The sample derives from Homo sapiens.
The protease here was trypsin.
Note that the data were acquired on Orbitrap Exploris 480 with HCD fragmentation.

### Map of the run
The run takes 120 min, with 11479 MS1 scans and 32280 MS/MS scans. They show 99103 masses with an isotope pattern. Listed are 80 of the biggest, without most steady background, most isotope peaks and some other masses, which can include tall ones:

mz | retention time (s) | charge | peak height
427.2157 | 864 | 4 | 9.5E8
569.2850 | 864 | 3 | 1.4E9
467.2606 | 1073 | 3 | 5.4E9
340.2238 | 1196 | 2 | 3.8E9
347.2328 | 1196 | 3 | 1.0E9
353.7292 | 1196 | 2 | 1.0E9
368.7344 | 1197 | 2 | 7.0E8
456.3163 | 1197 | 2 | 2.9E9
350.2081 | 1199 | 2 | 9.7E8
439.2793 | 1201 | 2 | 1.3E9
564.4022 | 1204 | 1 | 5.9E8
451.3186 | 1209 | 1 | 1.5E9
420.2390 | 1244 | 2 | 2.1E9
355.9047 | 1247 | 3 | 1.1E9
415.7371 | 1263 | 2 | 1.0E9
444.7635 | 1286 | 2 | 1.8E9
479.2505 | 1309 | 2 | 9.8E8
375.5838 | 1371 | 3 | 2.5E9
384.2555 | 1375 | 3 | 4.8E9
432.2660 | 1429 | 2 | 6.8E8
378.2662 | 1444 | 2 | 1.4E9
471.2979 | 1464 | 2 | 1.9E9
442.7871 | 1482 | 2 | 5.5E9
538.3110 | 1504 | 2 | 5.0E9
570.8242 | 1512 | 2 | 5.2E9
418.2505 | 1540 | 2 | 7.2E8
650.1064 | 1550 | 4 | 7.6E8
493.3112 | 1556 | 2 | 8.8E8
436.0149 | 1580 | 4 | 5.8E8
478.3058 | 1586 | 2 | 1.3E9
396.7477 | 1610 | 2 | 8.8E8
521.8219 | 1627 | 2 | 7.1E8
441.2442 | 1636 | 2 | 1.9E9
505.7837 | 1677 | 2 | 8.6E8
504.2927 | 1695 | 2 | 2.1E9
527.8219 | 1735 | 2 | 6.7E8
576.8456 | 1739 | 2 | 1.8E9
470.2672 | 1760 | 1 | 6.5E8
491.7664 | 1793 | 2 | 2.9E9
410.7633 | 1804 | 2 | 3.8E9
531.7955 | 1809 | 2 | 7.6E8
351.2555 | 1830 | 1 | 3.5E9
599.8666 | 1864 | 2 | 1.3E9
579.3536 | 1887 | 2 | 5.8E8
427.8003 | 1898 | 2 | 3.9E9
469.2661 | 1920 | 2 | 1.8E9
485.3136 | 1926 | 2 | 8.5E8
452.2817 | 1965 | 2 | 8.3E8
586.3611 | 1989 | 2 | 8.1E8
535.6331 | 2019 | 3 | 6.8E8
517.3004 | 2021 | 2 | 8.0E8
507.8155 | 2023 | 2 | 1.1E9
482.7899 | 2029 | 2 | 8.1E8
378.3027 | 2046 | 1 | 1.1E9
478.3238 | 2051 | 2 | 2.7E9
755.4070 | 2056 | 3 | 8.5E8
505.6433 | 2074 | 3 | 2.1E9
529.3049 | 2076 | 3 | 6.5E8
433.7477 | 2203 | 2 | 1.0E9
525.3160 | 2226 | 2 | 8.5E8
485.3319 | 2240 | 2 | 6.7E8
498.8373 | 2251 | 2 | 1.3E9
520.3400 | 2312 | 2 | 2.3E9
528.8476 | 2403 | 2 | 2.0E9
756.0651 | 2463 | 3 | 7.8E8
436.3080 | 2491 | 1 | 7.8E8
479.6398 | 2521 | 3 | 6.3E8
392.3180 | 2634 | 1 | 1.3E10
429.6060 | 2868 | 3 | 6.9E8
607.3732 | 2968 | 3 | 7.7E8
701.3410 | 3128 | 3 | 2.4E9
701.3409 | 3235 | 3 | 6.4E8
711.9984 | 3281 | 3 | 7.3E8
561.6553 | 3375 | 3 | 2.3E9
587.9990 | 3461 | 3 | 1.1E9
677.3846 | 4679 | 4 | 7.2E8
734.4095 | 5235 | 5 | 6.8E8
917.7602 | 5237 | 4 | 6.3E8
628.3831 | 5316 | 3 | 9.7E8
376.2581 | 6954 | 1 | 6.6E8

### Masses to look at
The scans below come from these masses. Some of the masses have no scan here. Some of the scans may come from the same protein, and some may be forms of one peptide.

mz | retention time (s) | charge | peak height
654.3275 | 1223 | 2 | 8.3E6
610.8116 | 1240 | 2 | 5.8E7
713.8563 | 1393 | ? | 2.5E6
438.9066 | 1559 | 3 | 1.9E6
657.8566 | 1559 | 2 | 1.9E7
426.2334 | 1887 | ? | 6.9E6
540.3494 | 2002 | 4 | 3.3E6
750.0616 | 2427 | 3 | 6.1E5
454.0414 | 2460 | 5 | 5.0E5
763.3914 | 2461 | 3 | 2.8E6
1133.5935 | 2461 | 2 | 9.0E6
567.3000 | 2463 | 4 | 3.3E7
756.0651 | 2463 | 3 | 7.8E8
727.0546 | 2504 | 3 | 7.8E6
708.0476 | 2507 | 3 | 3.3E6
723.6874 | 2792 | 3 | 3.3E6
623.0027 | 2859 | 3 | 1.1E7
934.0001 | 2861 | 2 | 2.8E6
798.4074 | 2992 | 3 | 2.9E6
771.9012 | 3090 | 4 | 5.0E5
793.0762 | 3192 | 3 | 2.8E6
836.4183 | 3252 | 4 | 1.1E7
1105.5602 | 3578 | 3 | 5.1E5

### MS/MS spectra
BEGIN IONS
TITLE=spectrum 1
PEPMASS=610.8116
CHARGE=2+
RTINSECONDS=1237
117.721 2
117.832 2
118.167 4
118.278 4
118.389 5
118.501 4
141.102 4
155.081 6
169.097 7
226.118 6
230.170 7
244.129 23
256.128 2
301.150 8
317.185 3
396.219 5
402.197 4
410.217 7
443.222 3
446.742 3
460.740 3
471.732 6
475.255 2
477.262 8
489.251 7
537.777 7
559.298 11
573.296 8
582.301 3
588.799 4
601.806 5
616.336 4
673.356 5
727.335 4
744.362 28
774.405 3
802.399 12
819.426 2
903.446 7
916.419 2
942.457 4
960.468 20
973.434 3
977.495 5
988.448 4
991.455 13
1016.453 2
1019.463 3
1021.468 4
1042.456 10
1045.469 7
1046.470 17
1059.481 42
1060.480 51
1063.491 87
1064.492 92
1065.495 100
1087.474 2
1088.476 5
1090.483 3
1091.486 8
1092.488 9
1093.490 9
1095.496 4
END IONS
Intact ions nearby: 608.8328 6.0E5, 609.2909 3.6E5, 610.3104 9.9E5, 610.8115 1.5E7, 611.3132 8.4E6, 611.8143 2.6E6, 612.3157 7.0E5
Annotated peaks: y_3-H2O (226.118), y_3 (244.129), internal TGP (256.128), y_4 (301.150), y_5 (402.197), b_5^2+ (410.217), b_6^2+ (460.740), b_2 (477.262), b_7^2+ (489.251), b_8^2+ (537.777), b_9^2+ (573.296), prec-H2O^2+ (601.806), b_3-NH3 (616.336), b_4-NH3 (673.356), y_8-NH3 (727.335), y_8 (744.362), b_5-NH3 (802.399), b_5 (819.426), b_6-NH3 (903.446), b_7-NH3 (960.468), b_7 (977.495)
Putative IDs:
1. (+304.21)-GDRGETGPAG (99%)
Protein: Collagen alpha-1(I) chain (COL1A1, P02452)

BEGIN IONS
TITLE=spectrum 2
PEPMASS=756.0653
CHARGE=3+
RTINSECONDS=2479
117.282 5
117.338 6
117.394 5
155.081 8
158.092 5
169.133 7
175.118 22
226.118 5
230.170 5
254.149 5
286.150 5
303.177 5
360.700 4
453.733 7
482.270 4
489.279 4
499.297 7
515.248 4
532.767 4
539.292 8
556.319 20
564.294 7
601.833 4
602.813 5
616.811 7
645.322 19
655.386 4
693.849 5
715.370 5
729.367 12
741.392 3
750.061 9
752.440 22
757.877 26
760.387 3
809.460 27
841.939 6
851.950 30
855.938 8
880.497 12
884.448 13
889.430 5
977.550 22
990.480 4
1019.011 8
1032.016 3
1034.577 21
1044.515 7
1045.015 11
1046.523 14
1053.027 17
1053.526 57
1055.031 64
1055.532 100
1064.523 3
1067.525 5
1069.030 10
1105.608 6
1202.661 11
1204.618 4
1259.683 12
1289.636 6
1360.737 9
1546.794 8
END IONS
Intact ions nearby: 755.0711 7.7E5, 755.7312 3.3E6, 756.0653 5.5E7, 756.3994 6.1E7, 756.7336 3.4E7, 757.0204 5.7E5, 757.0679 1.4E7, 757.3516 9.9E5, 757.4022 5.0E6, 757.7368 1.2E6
Annotated peaks: internal GP (155.081), y_1-NH3 (158.092), y_1 (175.118), internal GPA (226.118), internal GPV (254.149), y_3-NH3 (286.150), y_3 (303.177), b_4^2+ (360.700), b_6^2+ (453.733), y_5-NH3 (482.270), y_11^2+ (489.279), y_5 (499.297), b_8^2+ (532.767), y_6-NH3 (539.292), y_6 (556.319), b_3 (564.294), y_14^2+ (601.833), b_10^2+ (616.811), b_11^2+ (645.322), y_7 (655.386), b_12^2+ (693.849), b_13^2+ (729.367), prec-H2O^3+ (750.061), y_8 (752.440), b_14^2+ (757.877), b_5-NH3 (760.387), y_9 (809.460), y_19^2+ (851.950), b_16^2+ (855.938), y_10 (880.497), b_17^2+ (884.448), b_6-NH3 (889.430), y_11 (977.550), b_7-NH3 (990.480), y_12 (1034.577), b_8 (1064.523), y_13 (1105.608), y_14 (1202.661), y_15 (1259.683), b_11 (1289.636), y_16 (1360.737), y_18 (1546.794)
Putative IDs:
1. (+304.21)-SGDRGETGPAGPAGPVGPVGAR (99%)
Protein: Collagen alpha-1(I) chain (COL1A1, P02452)

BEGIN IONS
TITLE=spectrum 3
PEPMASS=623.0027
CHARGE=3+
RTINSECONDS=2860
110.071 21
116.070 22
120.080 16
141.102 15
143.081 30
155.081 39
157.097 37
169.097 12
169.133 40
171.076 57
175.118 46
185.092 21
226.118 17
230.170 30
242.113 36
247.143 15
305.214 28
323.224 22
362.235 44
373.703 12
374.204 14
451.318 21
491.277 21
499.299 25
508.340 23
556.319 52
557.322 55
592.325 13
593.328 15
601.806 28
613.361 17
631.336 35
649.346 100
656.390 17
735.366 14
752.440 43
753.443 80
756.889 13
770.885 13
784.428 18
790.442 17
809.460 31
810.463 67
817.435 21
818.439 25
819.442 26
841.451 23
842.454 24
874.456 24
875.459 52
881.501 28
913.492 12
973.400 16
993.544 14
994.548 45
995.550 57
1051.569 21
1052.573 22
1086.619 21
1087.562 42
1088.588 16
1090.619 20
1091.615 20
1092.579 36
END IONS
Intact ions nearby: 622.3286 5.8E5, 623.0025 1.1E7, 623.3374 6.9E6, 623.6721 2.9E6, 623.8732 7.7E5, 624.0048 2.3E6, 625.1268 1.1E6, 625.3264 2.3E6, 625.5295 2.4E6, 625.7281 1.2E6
Against scan 2, this peptide measures about 399.19 Da lighter. Shared peaks include scan 2's y_1, y_5, y_6, y_8 and y_9.
Annotated peaks: y_1 (175.118), internal GPA (226.118), internal AGP(+15.99) (242.113), tag ion (305.214), b_1 (362.235), b_2 (491.277), y_5 (499.299), y_6 (556.319), b_3 (592.325), b_4-H2O (631.336), b_4 (649.346), y_8 (752.440), y_9 (809.460), b_6 (817.435), b_7 (874.456), y_11 (993.544)
Putative IDs:
1. (+304.21)-GETGPAGP(+15.99)AGPVGPVGAR (75%)
Protein: Collagen alpha-1(I) chain (COL1A1, P02452), if the peptide is right

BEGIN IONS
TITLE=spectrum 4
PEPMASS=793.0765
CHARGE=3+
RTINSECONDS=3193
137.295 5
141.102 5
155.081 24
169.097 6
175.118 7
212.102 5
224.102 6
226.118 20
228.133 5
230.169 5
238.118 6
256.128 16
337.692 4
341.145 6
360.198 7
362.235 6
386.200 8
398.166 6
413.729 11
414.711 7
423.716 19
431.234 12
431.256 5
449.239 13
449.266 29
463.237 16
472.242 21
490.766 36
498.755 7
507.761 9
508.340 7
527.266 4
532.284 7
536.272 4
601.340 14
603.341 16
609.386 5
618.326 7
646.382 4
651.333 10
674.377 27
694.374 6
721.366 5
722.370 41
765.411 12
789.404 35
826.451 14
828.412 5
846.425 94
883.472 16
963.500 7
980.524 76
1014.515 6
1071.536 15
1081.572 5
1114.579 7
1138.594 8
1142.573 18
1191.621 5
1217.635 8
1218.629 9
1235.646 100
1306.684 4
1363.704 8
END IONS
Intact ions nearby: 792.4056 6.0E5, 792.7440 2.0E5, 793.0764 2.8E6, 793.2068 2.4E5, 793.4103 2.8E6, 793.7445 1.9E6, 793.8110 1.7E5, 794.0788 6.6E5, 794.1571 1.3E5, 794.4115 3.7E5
Annotated peaks: internal PA-CO (141.102), internal PG (155.081), internal PA (169.097), y_1 (175.118), internal PQ (226.118), internal PGT-H2O (238.118), internal PGT (256.128), internal PGAD (341.145), y_3 (360.198), b_1 (362.235), internal PGADG (398.166), y_8^2+ (413.729), y_4 (431.234), b_2-H2O (431.256), b_2 (449.266), y_10^2+ (490.766), y_11-H2O^2+ (532.284), y_6 (601.340), b_4 (603.341), y_13^2+ (618.326), a_5 (646.382), b_5 (674.377), b_6 (789.404), y_8 (826.451), b_7-H2O (828.412), b_7 (846.425), y_9 (883.472), y_10-NH3 (963.500), y_10 (980.524), b_9 (1014.515), b_10 (1071.536), y_11 (1081.572), a_11 (1114.579), y_12 (1138.594), b_11 (1142.573), y_13-H2O (1217.635), y_13-NH3 (1218.629), y_13 (1235.646), y_14 (1306.684), y_15 (1363.704)
Putative IDs:
1. (+304.21)-GSPGADGPAGAPGTPGPQGIAGQR (99%)
Protein: Collagen alpha-1(I) chain (COL1A1, P02452)

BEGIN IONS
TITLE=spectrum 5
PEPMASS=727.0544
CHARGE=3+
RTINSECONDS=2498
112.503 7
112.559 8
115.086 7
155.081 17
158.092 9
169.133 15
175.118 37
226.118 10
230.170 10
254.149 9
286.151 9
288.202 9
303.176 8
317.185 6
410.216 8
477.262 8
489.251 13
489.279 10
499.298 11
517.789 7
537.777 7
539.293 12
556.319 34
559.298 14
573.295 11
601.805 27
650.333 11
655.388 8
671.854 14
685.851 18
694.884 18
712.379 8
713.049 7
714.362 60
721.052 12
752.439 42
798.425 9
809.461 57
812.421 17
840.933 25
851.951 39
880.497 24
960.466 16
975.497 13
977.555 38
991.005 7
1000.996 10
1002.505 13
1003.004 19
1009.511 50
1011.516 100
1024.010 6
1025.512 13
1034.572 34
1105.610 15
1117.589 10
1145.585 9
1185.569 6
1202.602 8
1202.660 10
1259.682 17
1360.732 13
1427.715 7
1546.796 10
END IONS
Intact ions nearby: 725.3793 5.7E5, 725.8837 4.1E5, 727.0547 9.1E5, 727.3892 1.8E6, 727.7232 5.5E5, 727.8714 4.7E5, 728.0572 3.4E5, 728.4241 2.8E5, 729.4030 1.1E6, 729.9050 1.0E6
Compared with scan 2, this peptide measures about 87.03 Da lighter. Recurring here: that scan's y_11^2+, y_12, y_13, y_14, y_15, y_16, y_18 and y_19^2+. Moved by the same mass, divided by the ion's charge: scan 2's b_3 to 477.262 (b_2 here), b_4^2+ to 317.185 (b_3^2+ here), b_6^2+ to 410.216 (b_5^2+ here), b_8^2+ to 489.251 (b_7^2+ here), b_10^2+ to 573.295 (b_9^2+ here).
Annotated peaks: internal GP (155.081), y_1-NH3 (158.092), y_1 (175.118), internal GPA (226.118), internal GPV (254.149), y_3-NH3 (286.151), y_3 (303.176), b_3^2+ (317.185), b_5^2+ (410.216), b_2 (477.262), b_7^2+ (489.251), y_11^2+ (489.279), y_5 (499.298), y_12^2+ (517.789), b_8^2+ (537.777), y_6-NH3 (539.293), y_6 (556.319), b_9^2+ (573.295), b_10^2+ (601.805), b_11^2+ (650.333), y_7 (655.388), b_12^2+ (685.851), b_13^2+ (714.362), prec-H2O^3+ (721.052), y_8 (752.439), y_9 (809.461), b_15^2+ (812.421), b_16^2+ (840.933), y_19^2+ (851.951), y_10 (880.497), b_7-NH3 (960.466), y_11 (977.555), y_12 (1034.572), y_13 (1105.610), a_9 (1117.589), b_9 (1145.585), b_10-NH3 (1185.569), b_10 (1202.602), y_14 (1202.660), y_15 (1259.682), y_16 (1360.732), b_13 (1427.715), y_18 (1546.796)
Putative IDs:
1. (+304.21)-GDRGETGPAGPAGPVGPVGAR (99%)
Protein: Collagen alpha-1(I) chain (COL1A1, P02452)

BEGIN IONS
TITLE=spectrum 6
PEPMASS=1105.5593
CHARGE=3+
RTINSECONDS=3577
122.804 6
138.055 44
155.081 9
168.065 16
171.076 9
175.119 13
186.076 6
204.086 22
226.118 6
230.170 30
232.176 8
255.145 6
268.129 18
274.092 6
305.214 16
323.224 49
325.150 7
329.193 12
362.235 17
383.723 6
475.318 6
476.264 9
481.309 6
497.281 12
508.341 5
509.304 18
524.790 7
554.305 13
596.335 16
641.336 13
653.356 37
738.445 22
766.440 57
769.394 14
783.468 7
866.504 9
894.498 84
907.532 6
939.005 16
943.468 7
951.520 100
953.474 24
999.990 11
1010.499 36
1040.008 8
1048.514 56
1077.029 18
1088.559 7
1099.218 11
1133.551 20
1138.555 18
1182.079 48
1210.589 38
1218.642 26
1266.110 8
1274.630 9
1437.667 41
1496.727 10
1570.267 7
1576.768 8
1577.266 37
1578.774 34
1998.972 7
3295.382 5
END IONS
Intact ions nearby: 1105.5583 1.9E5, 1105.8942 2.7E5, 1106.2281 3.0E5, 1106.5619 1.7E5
Annotated peaks: y_1 (175.119), y_2-NH3 (255.145), tag ion (305.214), y_3 (329.193), b_1 (362.235), y_5 (497.281), y_6 (554.305), y_7 (641.336), y_9 (769.394), y_11 (953.474), y_12 (1010.499), y_13 (1138.555)
Putative IDs:
1. (+304.21)-GHRGFSGLQGPPGPPGSPGEQGPSGASGPAGPR with an M+3 precursor (90%)
Protein: Collagen alpha-1(I) chain (COL1A1, P02452)

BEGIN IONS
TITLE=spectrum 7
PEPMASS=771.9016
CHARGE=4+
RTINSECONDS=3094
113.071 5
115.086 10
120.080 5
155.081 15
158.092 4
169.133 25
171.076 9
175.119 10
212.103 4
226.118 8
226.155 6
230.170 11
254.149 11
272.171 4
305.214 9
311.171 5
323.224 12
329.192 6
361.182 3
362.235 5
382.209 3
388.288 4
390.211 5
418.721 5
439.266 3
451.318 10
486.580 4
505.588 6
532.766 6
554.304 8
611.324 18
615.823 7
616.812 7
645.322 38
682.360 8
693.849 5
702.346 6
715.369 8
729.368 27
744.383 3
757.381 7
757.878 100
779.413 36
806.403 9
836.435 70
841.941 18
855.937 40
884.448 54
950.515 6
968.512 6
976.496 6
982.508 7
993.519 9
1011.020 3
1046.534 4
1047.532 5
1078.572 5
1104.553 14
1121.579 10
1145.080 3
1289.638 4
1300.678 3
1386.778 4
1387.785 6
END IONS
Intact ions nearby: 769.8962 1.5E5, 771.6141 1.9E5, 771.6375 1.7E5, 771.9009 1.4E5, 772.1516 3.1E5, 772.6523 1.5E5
Against scan 2, this peptide measures about 818.40 Da heavier. Recurring here: that scan's b_11, b_11^2+, b_12^2+, b_13^2+, b_14^2+, b_16^2+, b_17^2+ and y_1. Shifted by that mass: that scan's y_3 to 1121.579 (y_12 here).
Annotated peaks: internal GP (155.081), y_1-NH3 (158.092), y_1 (175.119), internal PQ (226.118), internal GPV (254.149), y_2 (272.171), tag ion (305.214), internal GPVG (311.171), y_3 (329.192), y_8^2+ (390.211), y_9^2+ (418.721), b_8^2+ (532.766), y_5 (554.304), y_6 (611.324), b_10^2+ (616.812), b_11^2+ (645.322), y_7 (682.360), b_12^2+ (693.849), b_13^2+ (729.368), b_14^2+ (757.878), y_8 (779.413), b_15^2+ (806.403), y_9 (836.435), b_16^2+ (855.937), b_17^2+ (884.448), y_10-NH3 (976.496), b_19^2+ (982.508), y_10 (993.519), b_20^2+ (1011.020), b_21^2+ (1046.534), y_11-NH3 (1047.532), y_12-NH3 (1104.553), y_12 (1121.579), b_23-NH3^2+ (1145.080), b_11 (1289.638), y_14-NH3 (1300.678)
Putative IDs:
1. (+304.21)-SGDRGETGPAGPAGPVGPVGAR(+0.98)GPAGPQGPR (90%)
Protein: Collagen alpha-1(I) chain (COL1A1, P02452)

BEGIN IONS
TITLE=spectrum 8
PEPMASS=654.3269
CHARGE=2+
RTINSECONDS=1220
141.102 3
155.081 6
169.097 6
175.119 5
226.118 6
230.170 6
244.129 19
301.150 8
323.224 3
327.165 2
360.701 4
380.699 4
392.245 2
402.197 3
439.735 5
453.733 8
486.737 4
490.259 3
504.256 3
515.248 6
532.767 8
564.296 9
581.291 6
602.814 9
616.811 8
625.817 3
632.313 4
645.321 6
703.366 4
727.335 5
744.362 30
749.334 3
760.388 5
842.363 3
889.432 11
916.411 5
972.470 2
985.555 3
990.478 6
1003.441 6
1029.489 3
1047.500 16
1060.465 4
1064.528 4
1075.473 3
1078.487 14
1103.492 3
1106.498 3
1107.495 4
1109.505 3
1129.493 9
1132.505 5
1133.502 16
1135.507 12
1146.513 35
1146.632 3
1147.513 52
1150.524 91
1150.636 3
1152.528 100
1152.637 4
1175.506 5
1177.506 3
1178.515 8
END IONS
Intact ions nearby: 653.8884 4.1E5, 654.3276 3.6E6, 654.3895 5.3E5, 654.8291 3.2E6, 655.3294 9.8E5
Compared with scan 1, the neutral mass is about 87.03 Da heavier. Recurring here: scan 1's y_3, y_4, y_5 and y_8. Moved by the same mass, divided by the ion's charge: that scan's b_2 to 564.296 (b_3 here), b_5^2+ to 453.733 (b_6^2+ here), b_6^2+ to 504.256 (b_7^2+ here), b_7 to 1064.528 (b_8 here), b_7^2+ to 532.767 (b_8^2+ here).
Annotated peaks: y_3-H2O (226.118), y_3 (244.129), y_4 (301.150), internal TGPA (327.165), b_5-NH3^2+ (380.699), b_1 (392.245), y_5 (402.197), b_6^2+ (453.733), b_7^2+ (504.256), b_8^2+ (532.767), b_3 (564.296), b_9^2+ (581.291), b_10^2+ (616.811), prec-H2O^2+ (645.321), b_4-NH3 (703.366), y_8-NH3 (727.335), y_8 (744.362), b_5-NH3 (760.388), y_9-NH3 (842.363), b_6-NH3 (889.432), y_10 (916.411), b_7-NH3 (990.478), b_8-NH3 (1047.500), b_8 (1064.528)
Putative IDs:
1. (+304.21)-SGDRGETGPAG (99%)
Protein: Collagen alpha-1(I) chain (COL1A1, P02452)

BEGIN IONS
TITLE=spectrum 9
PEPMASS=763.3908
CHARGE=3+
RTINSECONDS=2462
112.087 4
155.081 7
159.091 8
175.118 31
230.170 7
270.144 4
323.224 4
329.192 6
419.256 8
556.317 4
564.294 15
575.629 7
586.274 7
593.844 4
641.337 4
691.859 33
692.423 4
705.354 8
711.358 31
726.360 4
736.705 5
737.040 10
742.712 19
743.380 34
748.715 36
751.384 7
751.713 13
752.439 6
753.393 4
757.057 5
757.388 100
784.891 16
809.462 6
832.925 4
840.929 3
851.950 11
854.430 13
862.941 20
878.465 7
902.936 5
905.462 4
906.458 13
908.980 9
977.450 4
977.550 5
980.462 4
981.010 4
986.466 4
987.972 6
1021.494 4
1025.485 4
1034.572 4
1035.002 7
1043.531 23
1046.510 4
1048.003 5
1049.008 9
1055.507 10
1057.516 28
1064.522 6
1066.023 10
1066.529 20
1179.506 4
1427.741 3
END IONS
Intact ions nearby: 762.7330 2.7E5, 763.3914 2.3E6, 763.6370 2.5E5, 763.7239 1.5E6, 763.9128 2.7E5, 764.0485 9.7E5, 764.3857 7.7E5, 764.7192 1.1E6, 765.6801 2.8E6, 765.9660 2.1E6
Annotated peaks: none made
Putative IDs: none found

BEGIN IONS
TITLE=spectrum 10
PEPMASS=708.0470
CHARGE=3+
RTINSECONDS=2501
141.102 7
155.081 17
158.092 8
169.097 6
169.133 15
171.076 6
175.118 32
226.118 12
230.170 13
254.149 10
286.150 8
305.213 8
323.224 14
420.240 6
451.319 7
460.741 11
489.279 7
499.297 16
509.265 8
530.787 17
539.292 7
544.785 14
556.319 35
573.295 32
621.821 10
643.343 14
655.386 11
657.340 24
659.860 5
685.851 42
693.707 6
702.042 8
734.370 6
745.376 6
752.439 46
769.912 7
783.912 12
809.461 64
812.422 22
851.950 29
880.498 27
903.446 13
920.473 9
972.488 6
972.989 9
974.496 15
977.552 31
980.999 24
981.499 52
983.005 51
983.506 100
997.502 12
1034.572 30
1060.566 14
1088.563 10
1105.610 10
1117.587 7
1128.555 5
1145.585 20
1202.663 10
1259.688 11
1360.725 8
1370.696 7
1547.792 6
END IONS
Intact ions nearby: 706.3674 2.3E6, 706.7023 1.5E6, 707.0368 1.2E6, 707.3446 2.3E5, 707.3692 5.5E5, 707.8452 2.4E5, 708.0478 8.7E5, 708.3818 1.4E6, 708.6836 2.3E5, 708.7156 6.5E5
Relative to scan 5, the neutral mass is about 57.02 Da lighter. The peaks in common include scan 5's y_11, y_11^2+, y_12, y_13, y_14, y_15, y_16 and y_19^2+. Shifted by that mass, divided by the ion's charge: scan 5's b_2 to 420.240 (b_1 here), b_7^2+ to 460.741 (b_6^2+ here), b_8^2+ to 509.265 (b_7^2+ here), b_9 to 1088.563 (b_8 here), b_9^2+ to 544.785 (b_8^2+ here).
Annotated peaks: internal PA-CO (141.102), internal GP (155.081), y_1-NH3 (158.092), internal PA (169.097), y_1 (175.118), internal GPA (226.118), internal GPV (254.149), y_3-NH3 (286.150), tag ion (305.213), b_1 (420.240), b_6^2+ (460.741), y_11^2+ (489.279), y_5 (499.297), b_7^2+ (509.265), y_6-NH3 (539.292), b_8^2+ (544.785), y_6 (556.319), b_9^2+ (573.295), b_10^2+ (621.821), y_7 (655.386), b_11^2+ (657.340), b_12^2+ (685.851), prec-H2O^3+ (702.042), b_13^2+ (734.370), b_4-NH3 (745.376), y_8 (752.439), b_14^2+ (783.912), y_9 (809.461), b_15^2+ (812.422), y_19^2+ (851.950), y_10 (880.498), b_6-NH3 (903.446), b_6 (920.473), y_11 (977.552), y_12 (1034.572), a_8 (1060.566), b_8 (1088.563), y_13 (1105.610), a_9 (1117.587), b_9-NH3 (1128.555), b_9 (1145.585), y_14 (1202.663), y_15 (1259.688), y_16 (1360.725), b_12 (1370.696)
Putative IDs:
1. (+304.21)-DRGETGPAGPAGPVGPVGAR (99%)
Protein: Collagen alpha-1(I) chain (COL1A1, P02452)

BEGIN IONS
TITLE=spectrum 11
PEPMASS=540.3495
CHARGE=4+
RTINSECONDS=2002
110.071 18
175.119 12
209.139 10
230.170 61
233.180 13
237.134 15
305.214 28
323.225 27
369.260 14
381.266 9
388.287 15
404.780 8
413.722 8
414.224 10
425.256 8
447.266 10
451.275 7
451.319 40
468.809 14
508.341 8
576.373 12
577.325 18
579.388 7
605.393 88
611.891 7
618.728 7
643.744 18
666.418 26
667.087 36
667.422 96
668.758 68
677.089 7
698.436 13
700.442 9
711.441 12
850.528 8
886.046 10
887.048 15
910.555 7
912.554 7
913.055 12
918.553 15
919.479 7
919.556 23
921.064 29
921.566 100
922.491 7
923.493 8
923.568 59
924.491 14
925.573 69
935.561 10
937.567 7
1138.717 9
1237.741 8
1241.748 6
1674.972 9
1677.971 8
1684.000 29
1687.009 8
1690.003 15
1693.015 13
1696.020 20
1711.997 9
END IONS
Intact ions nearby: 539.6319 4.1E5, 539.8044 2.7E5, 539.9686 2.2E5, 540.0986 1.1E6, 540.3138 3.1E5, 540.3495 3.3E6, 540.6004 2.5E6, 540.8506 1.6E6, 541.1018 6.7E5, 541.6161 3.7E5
Annotated peaks: tag ion (305.214), b_1^2+ (369.260), b_2^2+ (404.780), y_1 (451.319), b_3^2+ (468.809), y_2 (508.341), y_6^2+ (576.373), y_3 (605.393), y_7^2+ (611.891), y_9^2+ (711.441)
Putative IDs:
1. (+304.21)-K(+304.21)AQAGGK(+304.21)PGK(+304.21) (99%)
Protein: Adipocyte enhancer-binding protein 1 (AEBP1, Q8IUX7)

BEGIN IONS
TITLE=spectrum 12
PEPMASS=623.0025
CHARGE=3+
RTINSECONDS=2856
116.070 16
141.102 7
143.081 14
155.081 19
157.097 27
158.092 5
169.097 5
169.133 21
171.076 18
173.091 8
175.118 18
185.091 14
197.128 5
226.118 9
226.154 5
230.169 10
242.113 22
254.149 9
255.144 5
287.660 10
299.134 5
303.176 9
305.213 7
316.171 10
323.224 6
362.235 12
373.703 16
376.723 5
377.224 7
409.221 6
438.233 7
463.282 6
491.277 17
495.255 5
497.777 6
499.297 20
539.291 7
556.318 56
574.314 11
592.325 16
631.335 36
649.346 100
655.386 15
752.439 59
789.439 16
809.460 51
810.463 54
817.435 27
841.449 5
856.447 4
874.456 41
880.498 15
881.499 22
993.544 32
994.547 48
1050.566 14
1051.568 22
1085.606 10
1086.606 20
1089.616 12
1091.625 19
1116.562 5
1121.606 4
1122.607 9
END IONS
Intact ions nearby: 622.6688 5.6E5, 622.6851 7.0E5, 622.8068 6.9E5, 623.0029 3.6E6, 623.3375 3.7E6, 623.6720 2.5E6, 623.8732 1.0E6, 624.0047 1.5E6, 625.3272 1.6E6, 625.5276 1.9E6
Compared with scan 10, this peptide measures about 255.13 Da lighter. Recurring here: scan 10's y_1, y_5, y_6, y_7, y_8, y_9 and y_10.
Annotated peaks: internal PA-CO (141.102), internal GP(+15.99)-CO (143.081), internal GP (155.081), internal VG (157.097), y_1-NH3 (158.092), internal PA (169.097), internal PV-CO (169.133), internal GP(+15.99) (171.076), y_1 (175.118), internal P(+15.99)A (185.091), internal PV (197.128), internal GPA (226.118), internal AGP(+15.99) (242.113), internal GPV (254.149), internal GP(+15.99)AG (299.134), y_3 (303.176), tag ion (305.213), b_1 (362.235), y_8^2+ (376.723), internal P(+15.99)AGPV (438.233), a_2 (463.282), b_2 (491.277), internal P(+15.99)AGPVG (495.255), y_5 (499.297), y_6-NH3 (539.291), y_6 (556.318), b_3-H2O (574.314), b_3 (592.325), b_4-H2O (631.335), b_4 (649.346), y_7 (655.386), y_8 (752.439), a_6 (789.439), y_9 (809.460), b_6 (817.435), b_7-H2O (856.447), b_7 (874.456), y_10 (880.498), y_11 (993.544), y_12 (1050.566), y_13 (1121.606)
Putative IDs:
1. (+304.21)-GETGPAGP(+15.99)AGPVGPVGAR (90%)
Protein: Collagen alpha-1(I) chain (COL1A1, P02452)

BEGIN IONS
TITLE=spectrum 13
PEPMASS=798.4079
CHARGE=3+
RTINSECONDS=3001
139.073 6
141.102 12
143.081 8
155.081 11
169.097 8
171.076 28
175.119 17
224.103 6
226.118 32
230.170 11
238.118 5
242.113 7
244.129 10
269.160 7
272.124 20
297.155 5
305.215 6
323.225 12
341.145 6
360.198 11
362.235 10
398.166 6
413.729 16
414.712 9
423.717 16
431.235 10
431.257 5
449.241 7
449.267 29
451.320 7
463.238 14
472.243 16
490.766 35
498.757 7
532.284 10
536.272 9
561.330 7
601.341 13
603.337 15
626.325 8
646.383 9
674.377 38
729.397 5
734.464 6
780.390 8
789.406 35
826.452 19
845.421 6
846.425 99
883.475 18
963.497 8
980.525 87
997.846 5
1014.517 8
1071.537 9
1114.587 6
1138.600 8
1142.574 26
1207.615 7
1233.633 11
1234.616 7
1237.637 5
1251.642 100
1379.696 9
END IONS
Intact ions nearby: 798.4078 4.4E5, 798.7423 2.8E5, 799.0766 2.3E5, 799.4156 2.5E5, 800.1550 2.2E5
Against scan 4, the neutral mass is about 15.99 Da heavier. Shared peaks include that scan's y_4, y_6, y_8, y_8^2+, y_9, y_10, y_10^2+ and y_12. Shifted by that mass, divided by the ion's charge: that scan's y_13 to 1251.642, y_13^2+ to 626.325, y_15 to 1379.696.
Annotated peaks: internal PA-CO (141.102), internal P(+15.99)G-CO (143.081), internal PG (155.081), internal PA (169.097), internal P(+15.99)G (171.076), y_1 (175.119), internal SPG-H2O (224.103), internal PQ (226.118), internal SPG (242.113), internal P(+15.99)GT (272.124), internal PAGA (297.155), tag ion (305.215), internal PGAD (341.145), y_3 (360.198), b_1 (362.235), internal PGADG (398.166), y_8^2+ (413.729), y_4 (431.235), b_2-H2O (431.257), b_2 (449.267), y_10^2+ (490.766), y_11-H2O^2+ (532.284), y_6 (601.341), b_4 (603.337), y_13^2+ (626.325), a_5 (646.383), b_5 (674.377), y_7 (729.397), b_6 (789.406), y_8 (826.452), b_7 (846.425), y_9 (883.475), y_10-NH3 (963.497), y_10 (980.525), b_9 (1014.517), b_10 (1071.537), y_12 (1138.600), b_11 (1142.574), y_13-H2O (1233.633), y_13-NH3 (1234.616), y_13 (1251.642), y_15 (1379.696)
Putative IDs:
1. (+304.21)-GSPGADGPAGAP(+15.99)GTPGPQGIAGQR (90%)
Protein: Collagen alpha-1(I) chain (COL1A1, P02452)

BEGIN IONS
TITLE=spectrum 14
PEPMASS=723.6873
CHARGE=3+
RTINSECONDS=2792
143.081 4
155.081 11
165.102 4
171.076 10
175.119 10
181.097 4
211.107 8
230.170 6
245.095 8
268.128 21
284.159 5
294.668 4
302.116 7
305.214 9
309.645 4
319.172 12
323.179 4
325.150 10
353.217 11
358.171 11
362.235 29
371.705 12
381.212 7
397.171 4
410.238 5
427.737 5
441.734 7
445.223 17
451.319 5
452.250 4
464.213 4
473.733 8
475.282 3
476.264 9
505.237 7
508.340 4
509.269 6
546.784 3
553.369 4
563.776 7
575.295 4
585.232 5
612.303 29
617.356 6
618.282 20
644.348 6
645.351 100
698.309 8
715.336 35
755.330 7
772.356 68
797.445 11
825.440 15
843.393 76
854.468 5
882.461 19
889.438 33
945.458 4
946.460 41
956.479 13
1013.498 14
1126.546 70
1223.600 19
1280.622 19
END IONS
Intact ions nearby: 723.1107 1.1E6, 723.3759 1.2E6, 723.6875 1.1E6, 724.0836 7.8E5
Annotated peaks: internal P(+15.99)G-CO (143.081), internal GP (155.081), internal P(+15.99)G (171.076), y_1 (175.119), internal PP(+15.99) (211.107), internal PM(+15.99) (245.095), internal P(+15.99)GP (268.128), internal P(+15.99)GL (284.159), internal GPM(+15.99) (302.116), tag ion (305.214), y_6^2+ (309.645), y_3 (319.172), internal GPP(+15.99)G (325.150), y_7^2+ (358.171), b_1 (362.235), internal PP(+15.99)GL (381.212), internal PP(+15.99)GE (397.171), internal PP(+15.99)GLA (452.250), b_2 (475.282), y_5 (505.237), internal PP(+15.99)GLAG (509.269), y_12^2+ (563.776), internal P(+15.99)P(+15.99)GPM(+15.99)G (585.232), y_13^2+ (612.303), a_4 (617.356), y_6 (618.282), b_4 (645.351), y_7-NH3 (698.309), y_7 (715.336), y_8-NH3 (755.330), y_8 (772.356), b_6-CH4SO (825.440), y_9 (843.393), b_7-CH4SO (882.461), b_6 (889.438), b_7 (946.460), y_10 (956.479), y_11 (1013.498), y_12 (1126.546), y_13 (1223.600), y_14 (1280.622)
Putative IDs:
1. (+304.21)-GP(+15.99)P(+15.99)GPM(+15.99)GPP(+15.99)GLAGPP(+15.99)GESGR (65%)
2. (+304.21)-GP(+15.99)P(+15.99)GP(+15.99)MGPP(+15.99)GLAGPP(+15.99)GESGR (5%)
Localization is not certain.
Protein: Collagen alpha-1(I) chain (COL1A1, P02452), if the peptide is right

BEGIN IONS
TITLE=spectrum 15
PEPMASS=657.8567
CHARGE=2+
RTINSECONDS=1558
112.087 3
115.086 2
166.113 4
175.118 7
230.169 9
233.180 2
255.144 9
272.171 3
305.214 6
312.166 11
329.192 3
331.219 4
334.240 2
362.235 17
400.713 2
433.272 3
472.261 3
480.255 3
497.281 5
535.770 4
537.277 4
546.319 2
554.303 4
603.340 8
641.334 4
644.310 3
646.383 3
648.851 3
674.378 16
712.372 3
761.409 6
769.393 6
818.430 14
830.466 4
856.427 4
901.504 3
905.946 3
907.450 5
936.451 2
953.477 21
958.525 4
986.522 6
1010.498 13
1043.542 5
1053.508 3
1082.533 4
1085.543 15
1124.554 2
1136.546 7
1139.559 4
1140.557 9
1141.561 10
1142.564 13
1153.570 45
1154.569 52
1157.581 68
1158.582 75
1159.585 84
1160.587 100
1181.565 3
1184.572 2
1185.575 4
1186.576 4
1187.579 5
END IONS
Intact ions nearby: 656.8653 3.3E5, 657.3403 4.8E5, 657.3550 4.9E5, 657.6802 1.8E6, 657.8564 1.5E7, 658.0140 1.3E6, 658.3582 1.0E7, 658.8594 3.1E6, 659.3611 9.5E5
Annotated peaks: imm R-NH3 (112.087), y_1 (175.118), y_2-NH3 (255.144), y_2 (272.171), tag ion (305.214), y_3-NH3 (312.166), y_3 (329.192), a_1 (334.240), b_1 (362.235), y_5-NH3 (480.255), y_5 (497.281), y_6-NH3 (537.277), b_3 (546.319), y_6 (554.303), b_4 (603.340), y_7 (641.334), a_5 (646.383), prec-H2O^2+ (648.851), b_5 (674.378), y_8 (712.372), b_6 (761.409), y_9 (769.393), b_7 (818.430), y_10 (856.427), y_11-NH3 (936.451), y_11 (953.477), a_9 (958.525), b_9 (986.522), b_10 (1043.542)
Putative IDs:
1. (+304.21)-GPSGASGPAGPR (99%)
Protein: Collagen alpha-1(I) chain (COL1A1, P02452)

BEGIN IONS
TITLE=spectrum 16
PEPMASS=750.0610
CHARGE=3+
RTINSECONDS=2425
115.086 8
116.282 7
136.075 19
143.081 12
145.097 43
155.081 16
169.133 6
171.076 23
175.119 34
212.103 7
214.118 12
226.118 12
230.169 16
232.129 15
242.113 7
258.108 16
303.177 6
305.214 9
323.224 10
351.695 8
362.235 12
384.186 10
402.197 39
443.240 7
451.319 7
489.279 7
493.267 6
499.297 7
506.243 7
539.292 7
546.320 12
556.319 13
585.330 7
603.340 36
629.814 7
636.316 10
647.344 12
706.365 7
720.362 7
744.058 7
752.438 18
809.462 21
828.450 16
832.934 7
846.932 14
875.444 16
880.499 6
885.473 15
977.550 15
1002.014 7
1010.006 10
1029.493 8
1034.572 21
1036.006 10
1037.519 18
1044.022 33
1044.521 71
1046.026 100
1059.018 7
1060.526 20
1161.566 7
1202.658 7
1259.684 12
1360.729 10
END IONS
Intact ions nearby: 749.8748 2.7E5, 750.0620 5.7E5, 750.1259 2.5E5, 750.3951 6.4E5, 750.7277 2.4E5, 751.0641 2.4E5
Annotated peaks: y_1 (175.119), internal GPA (226.118), y_3 (303.177), tag ion (305.214), b_4^2+ (351.695), y_11^2+ (489.279), y_5 (499.297), y_6-NH3 (539.292), y_6 (556.319), b_11^2+ (636.316), b_13^2+ (720.362), prec-H2O^3+ (744.058), y_8 (752.438), y_9 (809.462), b_16^2+ (846.932), b_17^2+ (875.444), y_10 (880.499), y_11 (977.550), b_20^2+ (1002.014), b_8-NH3 (1029.493), y_12 (1034.572), y_14 (1202.658), y_15 (1259.684), y_16 (1360.729)
Putative IDs:
1. (+304.21)-S(-18.01)GDRGETGPAGPAGPVGPVGAR (50%)
2. (+304.21)-SGD(-18.01)RGETGPAGPAGPVGPVGAR (40%)
Localization is not certain.
Protein: Collagen alpha-1(I) chain (COL1A1, P02452)

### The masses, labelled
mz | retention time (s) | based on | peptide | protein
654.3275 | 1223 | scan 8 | (+304.21)-SGDRGETGPAG | COL1A1
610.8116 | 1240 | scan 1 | (+304.21)-GDRGETGPAG | COL1A1
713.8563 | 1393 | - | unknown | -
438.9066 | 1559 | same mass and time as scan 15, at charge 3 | (+304.21)-GPSGASGPAGPR | COL1A1
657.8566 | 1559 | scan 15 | (+304.21)-GPSGASGPAGPR | COL1A1
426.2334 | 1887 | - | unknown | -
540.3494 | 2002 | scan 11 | (+304.21)-K(+304.21)AQAGGK(+304.21)PGK(+304.21) | AEBP1
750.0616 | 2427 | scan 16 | (+304.21)-S(-18.01)GDRGETGPAGPAGPVGPVGAR (site uncertain) | COL1A1
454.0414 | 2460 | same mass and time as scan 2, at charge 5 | (+304.21)-SGDRGETGPAGPAGPVGPVGAR | COL1A1
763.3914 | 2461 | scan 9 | unknown | -
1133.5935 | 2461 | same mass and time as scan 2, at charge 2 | (+304.21)-SGDRGETGPAGPAGPVGPVGAR | COL1A1
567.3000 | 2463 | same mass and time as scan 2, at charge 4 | (+304.21)-SGDRGETGPAGPAGPVGPVGAR | COL1A1
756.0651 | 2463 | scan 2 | (+304.21)-SGDRGETGPAGPAGPVGPVGAR | COL1A1
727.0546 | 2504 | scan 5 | (+304.21)-GDRGETGPAGPAGPVGPVGAR | COL1A1
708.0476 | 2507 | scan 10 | (+304.21)-DRGETGPAGPAGPVGPVGAR | COL1A1
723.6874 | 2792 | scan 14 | (+304.21)-GP(+15.99)P(+15.99)GPM(+15.99)GPP(+15.99)GLAGPP(+15.99)GESGR (uncertain) | COL1A1, if the peptide is right
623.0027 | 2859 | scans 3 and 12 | (+304.21)-GETGPAGP(+15.99)AGPVGPVGAR | COL1A1
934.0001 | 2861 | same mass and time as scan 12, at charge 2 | (+304.21)-GETGPAGP(+15.99)AGPVGPVGAR | COL1A1
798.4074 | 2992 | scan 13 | (+304.21)-GSPGADGPAGAP(+15.99)GTPGPQGIAGQR | COL1A1
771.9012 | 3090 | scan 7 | (+304.21)-SGDRGETGPAGPAGPVGPVGAR(+0.98)GPAGPQGPR | COL1A1
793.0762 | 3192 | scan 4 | (+304.21)-GSPGADGPAGAPGTPGPQGIAGQR | COL1A1
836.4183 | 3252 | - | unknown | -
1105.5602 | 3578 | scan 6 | (+304.21)-GHRGFSGLQGPPGPPGSPGEQGPSGASGPAGPR with an M+3 precursor | COL1A1

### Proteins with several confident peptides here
- Scans 1, 2, 4, 5, 6, 7, 8, 10, 12, 13, 15 and 16: 10 peptides of Collagen alpha-1(I) chain (COL1A1, P02452). These scans cover residues 935-958, 1034-1043, 1063-1093 and 1109-1141 of its 1464 residues. Scans 3 and 14 may belong here too.